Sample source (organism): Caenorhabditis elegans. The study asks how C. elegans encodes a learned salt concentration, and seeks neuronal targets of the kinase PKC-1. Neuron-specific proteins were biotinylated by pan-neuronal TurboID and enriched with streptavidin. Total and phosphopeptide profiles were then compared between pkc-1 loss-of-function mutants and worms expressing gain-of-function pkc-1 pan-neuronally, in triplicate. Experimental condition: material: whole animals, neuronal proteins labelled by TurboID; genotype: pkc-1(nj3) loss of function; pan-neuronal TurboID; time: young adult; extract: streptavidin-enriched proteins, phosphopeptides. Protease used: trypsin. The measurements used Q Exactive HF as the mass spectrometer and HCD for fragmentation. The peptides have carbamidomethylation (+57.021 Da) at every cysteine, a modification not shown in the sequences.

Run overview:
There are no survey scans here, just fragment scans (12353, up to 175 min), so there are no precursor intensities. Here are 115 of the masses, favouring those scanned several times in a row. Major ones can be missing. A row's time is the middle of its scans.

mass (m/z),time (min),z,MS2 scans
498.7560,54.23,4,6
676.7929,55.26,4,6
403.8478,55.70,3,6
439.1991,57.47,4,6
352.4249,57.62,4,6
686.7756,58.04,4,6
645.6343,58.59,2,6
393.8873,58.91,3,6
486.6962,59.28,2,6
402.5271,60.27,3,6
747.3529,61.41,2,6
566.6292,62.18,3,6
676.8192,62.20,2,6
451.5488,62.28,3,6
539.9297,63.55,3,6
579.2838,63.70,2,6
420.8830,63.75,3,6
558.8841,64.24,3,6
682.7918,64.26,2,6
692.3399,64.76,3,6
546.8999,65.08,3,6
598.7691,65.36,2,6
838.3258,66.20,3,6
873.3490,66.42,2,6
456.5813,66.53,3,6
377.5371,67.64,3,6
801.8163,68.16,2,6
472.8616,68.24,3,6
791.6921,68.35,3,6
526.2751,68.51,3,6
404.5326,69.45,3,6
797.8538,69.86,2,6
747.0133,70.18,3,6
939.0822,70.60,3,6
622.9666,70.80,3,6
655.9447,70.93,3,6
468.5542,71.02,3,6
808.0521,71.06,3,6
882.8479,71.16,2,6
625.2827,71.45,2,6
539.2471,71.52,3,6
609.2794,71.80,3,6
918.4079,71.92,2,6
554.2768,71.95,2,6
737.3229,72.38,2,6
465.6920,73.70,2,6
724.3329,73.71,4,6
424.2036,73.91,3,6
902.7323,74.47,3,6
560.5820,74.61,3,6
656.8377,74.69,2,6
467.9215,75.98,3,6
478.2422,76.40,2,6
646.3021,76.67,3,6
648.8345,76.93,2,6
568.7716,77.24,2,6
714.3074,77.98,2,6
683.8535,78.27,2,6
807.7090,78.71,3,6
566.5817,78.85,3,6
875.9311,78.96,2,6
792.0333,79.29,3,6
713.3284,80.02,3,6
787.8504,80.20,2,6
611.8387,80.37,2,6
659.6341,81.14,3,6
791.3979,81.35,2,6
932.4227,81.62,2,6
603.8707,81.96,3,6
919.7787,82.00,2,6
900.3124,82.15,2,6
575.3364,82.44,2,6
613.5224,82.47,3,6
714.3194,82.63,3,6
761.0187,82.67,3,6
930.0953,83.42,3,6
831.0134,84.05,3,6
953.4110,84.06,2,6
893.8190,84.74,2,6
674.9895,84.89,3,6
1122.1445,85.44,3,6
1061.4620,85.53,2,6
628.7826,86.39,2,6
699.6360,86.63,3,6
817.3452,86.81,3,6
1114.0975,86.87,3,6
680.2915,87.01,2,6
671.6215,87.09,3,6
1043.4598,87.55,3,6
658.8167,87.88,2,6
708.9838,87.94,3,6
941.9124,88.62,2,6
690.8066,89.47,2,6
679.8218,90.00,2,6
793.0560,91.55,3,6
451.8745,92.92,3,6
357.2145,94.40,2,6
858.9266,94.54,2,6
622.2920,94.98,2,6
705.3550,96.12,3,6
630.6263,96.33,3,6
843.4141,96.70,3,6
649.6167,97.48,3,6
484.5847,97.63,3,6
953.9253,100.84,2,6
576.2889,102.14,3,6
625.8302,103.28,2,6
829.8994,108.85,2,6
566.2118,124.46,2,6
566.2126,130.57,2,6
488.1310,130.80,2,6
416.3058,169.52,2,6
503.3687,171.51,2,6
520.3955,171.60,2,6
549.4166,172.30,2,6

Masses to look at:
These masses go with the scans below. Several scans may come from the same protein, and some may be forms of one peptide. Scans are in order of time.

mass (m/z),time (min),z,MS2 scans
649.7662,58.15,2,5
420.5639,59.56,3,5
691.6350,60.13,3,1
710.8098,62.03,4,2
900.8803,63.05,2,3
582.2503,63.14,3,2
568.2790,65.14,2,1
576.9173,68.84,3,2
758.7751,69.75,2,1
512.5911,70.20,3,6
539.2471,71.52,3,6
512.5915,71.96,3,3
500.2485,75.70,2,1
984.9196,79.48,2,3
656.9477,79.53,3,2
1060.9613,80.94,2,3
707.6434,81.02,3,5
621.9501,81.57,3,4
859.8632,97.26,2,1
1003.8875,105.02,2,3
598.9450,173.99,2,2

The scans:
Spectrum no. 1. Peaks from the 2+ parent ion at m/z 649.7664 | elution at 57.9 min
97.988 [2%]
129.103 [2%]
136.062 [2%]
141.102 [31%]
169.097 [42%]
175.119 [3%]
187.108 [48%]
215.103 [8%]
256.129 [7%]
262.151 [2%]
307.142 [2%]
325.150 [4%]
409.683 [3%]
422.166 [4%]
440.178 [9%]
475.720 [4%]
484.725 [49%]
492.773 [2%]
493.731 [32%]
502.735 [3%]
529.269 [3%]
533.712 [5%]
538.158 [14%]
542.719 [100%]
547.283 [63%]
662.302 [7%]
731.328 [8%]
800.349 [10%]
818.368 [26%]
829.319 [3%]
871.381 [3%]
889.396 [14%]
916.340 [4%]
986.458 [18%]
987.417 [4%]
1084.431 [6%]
What each peak is: y1 at 175.119, y2 at 262.151, y5 at 547.283, y8 at 916.340, y10 at 1084.431, y10++ at 542.719, b2 at 215.103, y5-H2O at 529.269, y7-H3PO4 at 731.328, y8-H3PO4 at 818.368, y8-H3PO4++ at 409.683, y9-H3PO4 at 889.396, y10-H3PO4 at 986.458, y10-H3PO4++ at 493.731, y10-H2O++ at 533.712, a2 at 187.108, int. PA-CO at 141.102, int. PA at 169.097, int. PAS at 256.129, int. PASS[Phospho]D at 538.158
Candidate peptides:
  DVPASS[Phospho]DPTSSR | 0.90
  DVPAS[Phospho]SDPTSSR | 0.05

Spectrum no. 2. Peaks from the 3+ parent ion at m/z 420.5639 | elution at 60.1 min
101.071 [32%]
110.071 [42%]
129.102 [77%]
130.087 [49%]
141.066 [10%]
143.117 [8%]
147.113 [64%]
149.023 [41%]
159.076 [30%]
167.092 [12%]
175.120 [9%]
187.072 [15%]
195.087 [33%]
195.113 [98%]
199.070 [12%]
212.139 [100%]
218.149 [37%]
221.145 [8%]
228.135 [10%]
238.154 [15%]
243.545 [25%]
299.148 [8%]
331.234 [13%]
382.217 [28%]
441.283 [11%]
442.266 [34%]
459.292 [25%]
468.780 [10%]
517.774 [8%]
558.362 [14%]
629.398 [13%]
What each peak is: no assignments
Candidate peptides: no confident match

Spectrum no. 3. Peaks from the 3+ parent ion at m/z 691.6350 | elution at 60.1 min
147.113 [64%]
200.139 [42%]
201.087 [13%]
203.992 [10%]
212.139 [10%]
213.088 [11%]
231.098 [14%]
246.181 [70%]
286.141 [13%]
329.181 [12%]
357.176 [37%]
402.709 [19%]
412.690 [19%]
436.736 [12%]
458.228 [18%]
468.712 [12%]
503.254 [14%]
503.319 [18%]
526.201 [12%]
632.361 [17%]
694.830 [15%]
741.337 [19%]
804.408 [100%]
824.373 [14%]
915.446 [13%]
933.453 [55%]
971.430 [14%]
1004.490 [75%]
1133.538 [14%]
What each peak is: y1 at 147.113, y2 at 246.181, y4 at 503.319, y5 at 632.361, y7 at 804.408, y7++ at 402.709, y8 at 933.453, y9 at 1004.490, y10 at 1133.538, b2 at 200.139, b3 at 329.181, b4 at 458.228, y8-H2O at 915.446, y13-H3PO4++ at 694.830, b7-H3PO4 at 741.337, b9-H3PO4 at 971.430, b9-H2O++ at 526.201, int. EA at 201.087, int. TE-H2O at 213.088, int. TE at 231.098
Candidate peptides:
  AKEEET[Phospho]ATEAEGDEKEVK | 0.90
  AKEEETAT[Phospho]EAEGDEKEVK | 0.05

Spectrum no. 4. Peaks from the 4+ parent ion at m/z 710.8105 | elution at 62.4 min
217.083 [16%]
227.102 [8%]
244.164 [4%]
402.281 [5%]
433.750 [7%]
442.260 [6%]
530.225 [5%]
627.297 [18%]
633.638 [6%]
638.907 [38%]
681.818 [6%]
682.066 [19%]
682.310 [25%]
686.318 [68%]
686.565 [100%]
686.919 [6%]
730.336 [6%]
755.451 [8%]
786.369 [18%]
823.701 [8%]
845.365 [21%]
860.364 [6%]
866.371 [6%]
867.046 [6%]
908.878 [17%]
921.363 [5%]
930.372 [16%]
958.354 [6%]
What each peak is: y7 at 755.451, y8++ at 442.260, y14++ at 786.369, b4 at 530.225, b6 at 730.336, b7 at 845.365, y8-NH3++ at 433.750, b16-H3PO4++ at 930.372, precursor-H3PO4++++ at 686.318, precursor-H3PO4++++ isotope at 686.565
Candidate peptides:
  EREDTVDES[Phospho]KGEEEEDQGVRPAQK | 0.90

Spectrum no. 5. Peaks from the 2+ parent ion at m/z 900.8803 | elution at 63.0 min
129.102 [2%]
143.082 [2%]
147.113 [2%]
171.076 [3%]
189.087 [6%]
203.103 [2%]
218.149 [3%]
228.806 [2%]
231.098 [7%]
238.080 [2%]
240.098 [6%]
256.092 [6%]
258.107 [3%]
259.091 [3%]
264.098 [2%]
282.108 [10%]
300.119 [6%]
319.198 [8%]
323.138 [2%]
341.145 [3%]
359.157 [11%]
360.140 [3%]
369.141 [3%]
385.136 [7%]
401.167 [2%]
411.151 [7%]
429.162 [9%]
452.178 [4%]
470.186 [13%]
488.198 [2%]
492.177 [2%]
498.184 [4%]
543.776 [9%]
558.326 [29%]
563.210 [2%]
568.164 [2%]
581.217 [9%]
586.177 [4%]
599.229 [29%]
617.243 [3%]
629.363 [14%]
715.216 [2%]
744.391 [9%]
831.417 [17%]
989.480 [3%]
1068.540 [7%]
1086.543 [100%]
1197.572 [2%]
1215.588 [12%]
What each peak is: y1 at 147.113, y2 at 218.149, y3 at 319.198, y6 at 558.326, y7 at 629.363, y8 at 744.391, y9 at 831.417, y11 at 989.480, y12 at 1086.543, y12++ at 543.776, y13 at 1215.588, b2 at 189.087, b5 at 586.177, b6 at 715.216, y1-H2O at 129.102, y12-H2O at 1068.540, y13-H2O at 1197.572, b2-H2O at 171.076, b3-H3PO4 at 258.107, b4-H3PO4 at 359.157, b5-H3PO4 at 488.198, b5-H2O at 568.164, b6-H3PO4 at 617.243, int. AA at 143.082, int. TE-CO at 203.103, int. TE at 231.098, int. EE at 259.091, int. TEE at 360.140
Candidate peptides:
  TSS[Phospho]TEEPSASDAPAATAK | 0.70
  TSST[Phospho]EEPSASDAPAATAK | 0.15
  TS[Phospho]STEEPSASDAPAATAK | 0.10

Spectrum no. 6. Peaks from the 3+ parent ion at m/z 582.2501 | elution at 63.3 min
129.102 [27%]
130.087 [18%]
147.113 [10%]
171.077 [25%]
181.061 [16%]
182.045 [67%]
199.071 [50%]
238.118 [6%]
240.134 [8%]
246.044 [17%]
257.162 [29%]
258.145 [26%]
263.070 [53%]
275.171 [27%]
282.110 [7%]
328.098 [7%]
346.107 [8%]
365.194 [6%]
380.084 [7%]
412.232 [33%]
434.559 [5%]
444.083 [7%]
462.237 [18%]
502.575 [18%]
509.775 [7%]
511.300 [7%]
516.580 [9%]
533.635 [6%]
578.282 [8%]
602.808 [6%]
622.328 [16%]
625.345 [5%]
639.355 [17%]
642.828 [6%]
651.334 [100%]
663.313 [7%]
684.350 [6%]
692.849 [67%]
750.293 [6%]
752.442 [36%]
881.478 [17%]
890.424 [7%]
What each peak is: y1 at 147.113, y2 at 275.171, y3 at 412.232, y4 at 511.300, y5 at 639.355, y6 at 752.442, y7 at 881.478, y8++ at 509.775, y10++ at 602.808, y11++ at 651.334, y11+++ at 434.559, b2 at 263.070, b3 at 444.083, y1-H2O at 129.102, y1-NH3 at 130.087, y2-H2O at 257.162, y2-NH3 at 258.145, y5-NH3 at 622.328, y12-H3PO4++ at 692.849, b2-CH4SO at 199.071, b3-H3PO4 at 346.107, b3-CH4SO at 380.084, int. QVH at 365.194, int. PGEHEL at 663.313
Candidate peptides:
  DM[Oxidation]T[Phospho]PGEHELQVHQK | 0.99

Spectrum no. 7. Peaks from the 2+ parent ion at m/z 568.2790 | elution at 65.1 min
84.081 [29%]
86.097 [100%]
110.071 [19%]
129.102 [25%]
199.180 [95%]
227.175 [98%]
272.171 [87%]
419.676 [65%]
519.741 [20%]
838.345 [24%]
What each peak is: y2 at 272.171, y7 at 838.345, y7++ at 419.676, b2 at 227.175, a2 at 199.180, immonium L/I at 86.097
Candidate peptides:
  ILAPTSNS[Phospho]PR | 0.80
  ILAPTS[Phospho]NSPR | 0.05

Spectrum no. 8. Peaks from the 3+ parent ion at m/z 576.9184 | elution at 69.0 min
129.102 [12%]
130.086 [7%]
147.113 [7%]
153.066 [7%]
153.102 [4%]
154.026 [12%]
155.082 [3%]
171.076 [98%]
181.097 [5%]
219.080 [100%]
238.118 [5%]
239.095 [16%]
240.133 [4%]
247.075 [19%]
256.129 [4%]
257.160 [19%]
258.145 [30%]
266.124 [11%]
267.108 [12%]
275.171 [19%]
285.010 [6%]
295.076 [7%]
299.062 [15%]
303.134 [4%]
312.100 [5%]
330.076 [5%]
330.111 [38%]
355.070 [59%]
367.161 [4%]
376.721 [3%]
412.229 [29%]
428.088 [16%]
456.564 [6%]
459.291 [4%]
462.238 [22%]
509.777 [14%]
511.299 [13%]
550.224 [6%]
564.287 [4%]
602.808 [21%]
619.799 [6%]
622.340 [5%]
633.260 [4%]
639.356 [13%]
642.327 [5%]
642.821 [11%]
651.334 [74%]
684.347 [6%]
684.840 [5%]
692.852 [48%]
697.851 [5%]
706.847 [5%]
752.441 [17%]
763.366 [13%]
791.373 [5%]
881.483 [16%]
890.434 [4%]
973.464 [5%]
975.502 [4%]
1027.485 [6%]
Against scan 6, the neutral mass is about 16.00 Da lighter. Recurring here: that scan's y3, y4, y5, y6, y7, y8++, y10++ and y11++. Shifted by that mass: scan 6's b2 to 247.075, b3 to 428.088.
What each peak is: y1 at 147.113, y2 at 275.171, y3 at 412.229, y4 at 511.299, y5 at 639.356, y6 at 752.441, y6++ at 376.721, y7 at 881.483, y8++ at 509.777, y10++ at 602.808, y11++ at 651.334, b2 at 247.075, b3 at 428.088, y1-H2O at 129.102, y1-NH3 at 130.086, y2-H2O at 257.160, y2-NH3 at 258.145, y11-H2O++ at 642.327, y11-NH3++ at 642.821, y12-H3PO4++ at 692.852, b3-H3PO4 at 330.111, a2 at 219.080, int. PG at 155.082, int. HQ at 266.124, int. EH at 267.108, int. PGEHE at 550.224
Candidate peptides:
  DMT[Phospho]PGEHELQVHQK | 0.99

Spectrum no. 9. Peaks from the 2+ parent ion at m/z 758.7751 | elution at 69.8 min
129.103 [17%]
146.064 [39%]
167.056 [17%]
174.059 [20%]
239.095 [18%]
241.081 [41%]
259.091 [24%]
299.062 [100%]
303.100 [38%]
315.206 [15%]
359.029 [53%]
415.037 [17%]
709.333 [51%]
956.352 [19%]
What each peak is: y3 at 315.206, y8 at 956.352, b1 at 174.059, b2 at 303.100, y1-H2O at 129.103, a1 at 146.064
Candidate peptides:
  [Acetyl]-MEEETDEES[Phospho]PAK | 0.80
  [Acetyl]-MEEET[Phospho]DEESPAK | 0.10

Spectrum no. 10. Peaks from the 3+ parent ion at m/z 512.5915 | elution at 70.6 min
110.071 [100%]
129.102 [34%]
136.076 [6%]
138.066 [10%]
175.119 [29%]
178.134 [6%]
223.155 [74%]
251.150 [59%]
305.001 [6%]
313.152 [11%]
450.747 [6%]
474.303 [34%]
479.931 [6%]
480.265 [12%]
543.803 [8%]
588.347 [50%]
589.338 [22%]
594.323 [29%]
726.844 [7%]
What each peak is: y1 at 175.119, y4 at 474.303, y5 at 588.347, b2 at 251.150, y8-H3PO4++ at 450.747, y10-H3PO4++ at 543.803, y11-H3PO4++ at 594.323, a2 at 223.155, precursor-H3PO4+++ at 479.931, immonium H at 110.071
Candidate peptides:
  HITSVDS[Phospho]KNSLVR | 0.65
  HITS[Phospho]VDSKNSLVR | 0.25
  HIT[Phospho]SVDSKNSLVR | 0.05

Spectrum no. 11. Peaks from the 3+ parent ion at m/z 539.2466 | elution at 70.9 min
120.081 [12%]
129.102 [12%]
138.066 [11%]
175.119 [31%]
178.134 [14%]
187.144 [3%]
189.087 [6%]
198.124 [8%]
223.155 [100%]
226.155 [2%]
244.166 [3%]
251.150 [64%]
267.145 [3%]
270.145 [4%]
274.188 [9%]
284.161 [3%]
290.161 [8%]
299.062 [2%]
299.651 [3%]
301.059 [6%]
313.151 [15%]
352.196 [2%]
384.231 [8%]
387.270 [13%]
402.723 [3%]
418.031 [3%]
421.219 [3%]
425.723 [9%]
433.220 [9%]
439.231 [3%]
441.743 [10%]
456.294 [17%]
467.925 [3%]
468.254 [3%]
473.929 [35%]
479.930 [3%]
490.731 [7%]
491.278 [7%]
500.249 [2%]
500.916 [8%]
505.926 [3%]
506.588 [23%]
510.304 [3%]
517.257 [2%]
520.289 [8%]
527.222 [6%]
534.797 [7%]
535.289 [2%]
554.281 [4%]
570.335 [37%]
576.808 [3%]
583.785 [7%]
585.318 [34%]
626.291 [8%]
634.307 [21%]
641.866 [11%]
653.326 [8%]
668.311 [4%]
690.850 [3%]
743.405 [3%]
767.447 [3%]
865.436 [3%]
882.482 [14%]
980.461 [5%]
What each peak is: y1 at 175.119, y2 at 274.188, y3 at 387.270, y5 at 668.311, b2 at 251.150, b3 at 352.196, b4 at 439.231, b6 at 653.326, y4-H3PO4 at 456.294, y5-H3PO4 at 570.335, y7-H3PO4 at 865.436, y7-H3PO4++ at 433.220, y8-H3PO4 at 980.461, y8-H3PO4++ at 490.731, y10-H3PO4++ at 583.785, y11-H3PO4++ at 634.307, y12-H3PO4++ at 690.850, b4-H2O at 421.219, b5-H2O at 520.289, b8-H3PO4++ at 425.723, a2 at 223.155, precursor-H3PO4+++ at 506.588, int. TS at 189.087
Candidate peptides:
  HITSVDS[Phospho]KNS[Phospho]LVR | 0.99

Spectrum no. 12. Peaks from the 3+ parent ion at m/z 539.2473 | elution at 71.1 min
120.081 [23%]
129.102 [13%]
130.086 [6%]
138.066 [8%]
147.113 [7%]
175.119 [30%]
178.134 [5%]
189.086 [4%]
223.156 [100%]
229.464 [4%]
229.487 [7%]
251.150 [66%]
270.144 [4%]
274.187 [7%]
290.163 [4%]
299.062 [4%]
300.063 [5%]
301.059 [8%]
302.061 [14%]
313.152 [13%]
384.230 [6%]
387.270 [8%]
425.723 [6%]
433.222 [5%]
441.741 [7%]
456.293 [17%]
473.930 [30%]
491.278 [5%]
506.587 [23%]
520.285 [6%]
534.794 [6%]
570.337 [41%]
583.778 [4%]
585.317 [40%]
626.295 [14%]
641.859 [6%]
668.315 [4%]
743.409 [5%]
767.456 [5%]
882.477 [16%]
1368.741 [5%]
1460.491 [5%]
The same precursor as scan 11 and at about the same time. The peaks in common include that scan's b2, y1, y2, y3 and y5.
What each peak is: y1 at 175.119, y2 at 274.187, y3 at 387.270, y5 at 668.315, b2 at 251.150, y4-H3PO4 at 456.293, y5-H3PO4 at 570.337, y7-H3PO4++ at 433.222, y10-H3PO4++ at 583.778, b5-H2O at 520.285, b8-H3PO4++ at 425.723, a2 at 223.156, precursor-H3PO4+++ at 506.587, int. TS at 189.086
Candidate peptides:
  HITSVDS[Phospho]KNS[Phospho]LVR | 0.90
  HITS[Phospho]VDSKNS[Phospho]LVR | 0.10

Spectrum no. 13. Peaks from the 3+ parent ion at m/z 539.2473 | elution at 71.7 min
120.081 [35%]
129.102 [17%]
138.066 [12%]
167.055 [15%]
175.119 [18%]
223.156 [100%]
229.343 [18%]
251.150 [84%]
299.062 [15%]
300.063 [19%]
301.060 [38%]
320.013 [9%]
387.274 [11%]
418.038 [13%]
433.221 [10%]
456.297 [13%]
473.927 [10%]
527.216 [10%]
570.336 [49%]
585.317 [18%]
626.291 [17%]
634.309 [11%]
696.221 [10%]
The same precursor as scan 12. The peaks in common include that scan's b2, y1 and y3.
What each peak is: y1 at 175.119, y3 at 387.274, b2 at 251.150, y4-H3PO4 at 456.297, y5-H3PO4 at 570.336, y7-H3PO4++ at 433.221, y11-H3PO4++ at 634.309, a2 at 223.156
Candidate peptides:
  HITSVDS[Phospho]KNS[Phospho]LVR | 0.70
  HITS[Phospho]VDSKNS[Phospho]LVR | 0.15
  HIT[Phospho]SVDSKNS[Phospho]LVR | 0.10

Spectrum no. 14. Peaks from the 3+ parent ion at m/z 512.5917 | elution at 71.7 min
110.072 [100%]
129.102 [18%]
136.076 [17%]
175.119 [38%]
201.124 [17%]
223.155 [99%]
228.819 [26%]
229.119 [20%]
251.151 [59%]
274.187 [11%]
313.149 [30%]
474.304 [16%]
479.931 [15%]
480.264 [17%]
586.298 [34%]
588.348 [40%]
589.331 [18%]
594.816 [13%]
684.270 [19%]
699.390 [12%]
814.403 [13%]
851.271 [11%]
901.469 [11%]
What each peak is: y1 at 175.119, y2 at 274.187, y4 at 474.304, y5 at 588.348, b2 at 251.151, y8-NH3 at 901.469, a2 at 223.155, precursor-H3PO4+++ at 479.931, int. SL at 201.124, immonium H at 110.072, precursor-H3PO4+++ isotope at 480.264
Candidate peptides:
  HITS[Phospho]VDSKNSLVR | 0.45
  HITSVDS[Phospho]KNSLVR | 0.25
  HIT[Phospho]SVDSKNSLVR | 0.20

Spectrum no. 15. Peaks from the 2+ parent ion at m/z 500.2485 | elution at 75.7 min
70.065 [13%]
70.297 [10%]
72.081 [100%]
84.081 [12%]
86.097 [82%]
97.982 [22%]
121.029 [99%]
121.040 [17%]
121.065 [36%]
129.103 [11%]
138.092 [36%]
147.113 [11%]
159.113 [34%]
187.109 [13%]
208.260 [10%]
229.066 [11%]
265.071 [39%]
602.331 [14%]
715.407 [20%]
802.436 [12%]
What each peak is: no assignments
Candidate peptides: not identified

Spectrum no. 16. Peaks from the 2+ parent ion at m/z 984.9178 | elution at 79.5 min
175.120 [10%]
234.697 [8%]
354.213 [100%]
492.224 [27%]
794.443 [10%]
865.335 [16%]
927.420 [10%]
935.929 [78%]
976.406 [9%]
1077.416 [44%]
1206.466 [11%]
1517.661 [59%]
What each peak is: y1 at 175.120, y4 at 492.224, y7 at 865.335, y9 at 1077.416, y10 at 1206.466, y13 at 1517.661, b4-H3PO4 at 354.213, b8-H3PO4 at 794.443, precursor-H3PO4++ at 935.929, precursor-NH3++ at 976.406
Candidate peptides:
  KAAT[Phospho]PTLEPDEEDAMDR | 0.90

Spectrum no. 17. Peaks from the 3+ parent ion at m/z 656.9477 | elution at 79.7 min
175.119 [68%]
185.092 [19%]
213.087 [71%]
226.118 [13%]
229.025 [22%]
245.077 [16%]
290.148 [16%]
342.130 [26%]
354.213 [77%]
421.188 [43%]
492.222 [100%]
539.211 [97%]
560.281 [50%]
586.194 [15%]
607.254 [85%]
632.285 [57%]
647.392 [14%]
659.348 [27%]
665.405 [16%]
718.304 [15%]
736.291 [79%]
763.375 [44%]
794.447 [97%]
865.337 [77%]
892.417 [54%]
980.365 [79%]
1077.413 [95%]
The same neutral mass as scan 16, at another charge and at about the same time. Shared peaks include that scan's y1, y4, y7 and y9.
What each peak is: y1 at 175.119, y2 at 290.148, y3 at 421.188, y4 at 492.222, y5 at 607.254, y6 at 736.291, y7 at 865.337, y8 at 980.365, y9 at 1077.413, y9++ at 539.211, b7 at 763.375, b8 at 892.417, b4-H3PO4 at 354.213, b6-H2O at 632.285, b7-H3PO4 at 665.405, b8-H3PO4 at 794.447, int. PD-CO at 185.092, int. PD at 213.087, int. DE at 245.077, int. EPD at 342.130
Candidate peptides:
  KAAT[Phospho]PTLEPDEEDAMDR | 0.98

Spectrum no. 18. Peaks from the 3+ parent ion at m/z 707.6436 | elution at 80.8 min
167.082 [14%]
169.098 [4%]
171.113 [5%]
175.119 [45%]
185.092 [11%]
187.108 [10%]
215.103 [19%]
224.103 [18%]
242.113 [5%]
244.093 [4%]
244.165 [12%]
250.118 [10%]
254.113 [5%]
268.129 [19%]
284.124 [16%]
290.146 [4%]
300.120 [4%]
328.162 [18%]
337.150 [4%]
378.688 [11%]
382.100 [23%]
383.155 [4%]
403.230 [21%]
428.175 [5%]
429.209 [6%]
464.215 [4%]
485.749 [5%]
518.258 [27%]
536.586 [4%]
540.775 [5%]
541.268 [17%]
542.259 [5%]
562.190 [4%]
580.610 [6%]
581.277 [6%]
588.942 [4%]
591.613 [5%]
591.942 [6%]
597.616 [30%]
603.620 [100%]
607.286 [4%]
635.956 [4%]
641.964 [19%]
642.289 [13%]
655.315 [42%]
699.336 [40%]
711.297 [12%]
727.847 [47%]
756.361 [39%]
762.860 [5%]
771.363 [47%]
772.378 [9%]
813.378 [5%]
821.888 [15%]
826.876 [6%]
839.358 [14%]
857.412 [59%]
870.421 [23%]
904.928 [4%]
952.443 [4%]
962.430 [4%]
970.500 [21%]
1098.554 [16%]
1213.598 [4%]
What each peak is: y1 at 175.119, y2 at 290.146, y3 at 403.230, y4 at 518.258, y5 at 655.315, y5++ at 328.162, y6 at 756.361, y6++ at 378.688, y7 at 857.412, y7++ at 429.209, y8 at 970.500, y8++ at 485.749, y9 at 1098.554, y12++ at 699.336, y13++ at 727.847, y14++ at 771.363, y15++ at 821.888, y16++ at 870.421, y16+++ at 580.610, b2 at 215.103, b3 at 382.100, y9-H2O++ at 540.775, y9-NH3++ at 541.268, y15-NH3++ at 813.378, y17-H3PO4++ at 904.928, y18-H3PO4++ at 962.430, b3-H3PO4 at 284.124, b5-H2O at 562.190, a2 at 187.108, int. PS-H2O at 167.082, int. PS at 185.092, int. SGP-H2O at 224.103, int. SGP at 242.113, int. DQ at 244.093, int. PSD at 300.120, int. PSDQ at 428.175
Candidate peptides:
  VDS[Phospho]PTSGPSDQLTTHDLDR | 0.99

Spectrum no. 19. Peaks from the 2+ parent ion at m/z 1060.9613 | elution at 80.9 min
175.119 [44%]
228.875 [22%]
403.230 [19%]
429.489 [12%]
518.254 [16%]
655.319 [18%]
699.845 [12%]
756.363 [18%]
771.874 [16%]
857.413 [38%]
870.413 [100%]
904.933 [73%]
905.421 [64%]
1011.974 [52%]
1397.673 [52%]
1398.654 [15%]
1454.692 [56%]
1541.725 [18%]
The same neutral mass as scan 18, at another charge and at about the same time. Recurring here: that scan's y1, y3, y4, y5, y6, y7 and y16++.
What each peak is: y1 at 175.119, y3 at 403.230, y4 at 518.254, y5 at 655.319, y6 at 756.363, y7 at 857.413, y12 at 1397.673, y13 at 1454.692, y14 at 1541.725, y16++ at 870.413, y17-H3PO4++ at 904.933, precursor-H3PO4++ at 1011.974
Candidate peptides:
  VDS[Phospho]PTSGPSDQLTTHDLDR | 0.99

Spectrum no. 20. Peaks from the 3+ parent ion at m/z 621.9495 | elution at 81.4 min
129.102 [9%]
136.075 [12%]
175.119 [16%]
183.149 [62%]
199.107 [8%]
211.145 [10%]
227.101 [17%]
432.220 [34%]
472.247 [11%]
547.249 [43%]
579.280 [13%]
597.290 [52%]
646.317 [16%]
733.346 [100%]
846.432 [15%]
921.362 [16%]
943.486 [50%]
What each peak is: y1 at 175.119, y3 at 432.220, y4 at 547.249, y5 at 646.317, y6 at 733.346, y7 at 846.432, y8 at 943.486, y8++ at 472.247, b8 at 921.362, b6-H3PO4 at 597.290, int. PL-CO at 183.149, int. PE-CO at 199.107, int. PL at 211.145, int. PE at 227.101
Candidate peptides:
  VPESTT[Phospho]PEPLSVDQER | 0.60
  VPEST[Phospho]TPEPLSVDQER | 0.20
  VPES[Phospho]TTPEPLSVDQER | 0.15

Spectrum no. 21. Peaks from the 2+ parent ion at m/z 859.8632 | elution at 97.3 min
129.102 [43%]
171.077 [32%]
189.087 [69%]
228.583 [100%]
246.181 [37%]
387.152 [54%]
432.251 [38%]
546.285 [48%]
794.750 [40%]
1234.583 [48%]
What each peak is: y2 at 246.181, y4 at 432.251, y5 at 546.285, y11 at 1234.583, b2 at 189.087, y1-H2O at 129.102, b2-H2O at 171.077, b4-H3PO4 at 387.152
Candidate peptides:
  STDT[Phospho]PDDTFLNADVK | 0.65
  S[Phospho]TDTPDDTFLNADVK | 0.15
  ST[Phospho]DTPDDTFLNADVK | 0.10

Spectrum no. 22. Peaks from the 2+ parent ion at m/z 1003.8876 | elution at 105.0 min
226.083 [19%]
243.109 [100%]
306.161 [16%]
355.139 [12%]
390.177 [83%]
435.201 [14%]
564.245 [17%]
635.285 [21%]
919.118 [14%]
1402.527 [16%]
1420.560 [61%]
What each peak is: y2 at 306.161, y3 at 435.201, y4 at 564.245, y5 at 635.285, b2 at 243.109, b3 at 390.177, y12-H3PO4 at 1420.560, b2-NH3 at 226.083
Candidate peptides:
  NQFVES[Phospho]DEEDVAEEMR | 0.90

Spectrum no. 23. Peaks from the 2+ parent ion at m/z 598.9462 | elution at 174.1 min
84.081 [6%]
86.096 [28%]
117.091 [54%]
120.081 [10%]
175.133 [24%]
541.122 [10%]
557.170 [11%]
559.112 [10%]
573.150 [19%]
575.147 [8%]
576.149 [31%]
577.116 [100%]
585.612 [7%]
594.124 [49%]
What each peak is: no assignments
Candidate peptides: not identified

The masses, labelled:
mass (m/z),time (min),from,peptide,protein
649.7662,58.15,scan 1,DVPASS[Phospho]DPTSSR (site uncertain),abts-1
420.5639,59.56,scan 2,not assigned,-
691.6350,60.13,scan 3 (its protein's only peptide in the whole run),AKEEET[Phospho]ATEAEGDEKEVK (site uncertain),sec-62 (rests on one peptide)
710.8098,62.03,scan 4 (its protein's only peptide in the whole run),EREDTVDES[Phospho]KGEEEEDQGVRPAQK,casc-3 (rests on one peptide)
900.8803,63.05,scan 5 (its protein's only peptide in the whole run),TSS[Phospho]TEEPSASDAPAATAK (site uncertain),lin-40 (rests on one peptide)
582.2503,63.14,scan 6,DM[Oxidation]T[Phospho]PGEHELQVHQK,"Dynein heavy chain 1, axonemal (U4PEX3)"
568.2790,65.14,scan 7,ILAPTSNS[Phospho]PR (site uncertain),ntl-4
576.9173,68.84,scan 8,DMT[Phospho]PGEHELQVHQK,"Dynein heavy chain 1, axonemal (U4PEX3)"
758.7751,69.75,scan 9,[Acetyl]-MEEETDEES[Phospho]PAK (site uncertain),abts-1
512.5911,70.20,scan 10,HITSVDS[Phospho]KNSLVR (site uncertain),abts-1
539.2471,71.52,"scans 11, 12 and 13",HITSVDS[Phospho]KNS[Phospho]LVR,abts-1
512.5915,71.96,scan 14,HITS[Phospho]VDSKNSLVR (site uncertain),abts-1
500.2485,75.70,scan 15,not assigned,-
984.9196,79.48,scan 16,KAAT[Phospho]PTLEPDEEDAMDR,unc-41
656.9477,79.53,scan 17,KAAT[Phospho]PTLEPDEEDAMDR,unc-41
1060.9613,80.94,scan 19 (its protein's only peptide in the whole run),VDS[Phospho]PTSGPSDQLTTHDLDR,pph-4.1 (rests on one peptide)
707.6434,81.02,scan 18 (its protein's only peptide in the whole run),VDS[Phospho]PTSGPSDQLTTHDLDR,pph-4.1 (rests on one peptide)
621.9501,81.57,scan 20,VPESTT[Phospho]PEPLSVDQER (site uncertain),"Dynein heavy chain 1, axonemal (U4PEX3)"
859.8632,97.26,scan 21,STDT[Phospho]PDDTFLNADVK (site uncertain),C2H2-type domain-containing protein (Q9NEX6)
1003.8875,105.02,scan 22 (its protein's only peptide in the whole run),NQFVES[Phospho]DEEDVAEEMR,UBA domain-containing protein (G5EG81) (rests on one peptide)
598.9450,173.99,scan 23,not assigned,-

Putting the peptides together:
- Scans 1, 9, 10, 11, 12, 13 and 14: 3 peptides of Anion exchange protein (abts-1, B3WFV9). These scans cover residues 1-12 and 1138-1162 of its 1215 residues.
- Scans 6, 8 and 20: 2 peptides of Dynein heavy chain 1, axonemal (CELE_Y77E11A.7, U4PEX3). These scans cover residues 44-73 of its 622 residues.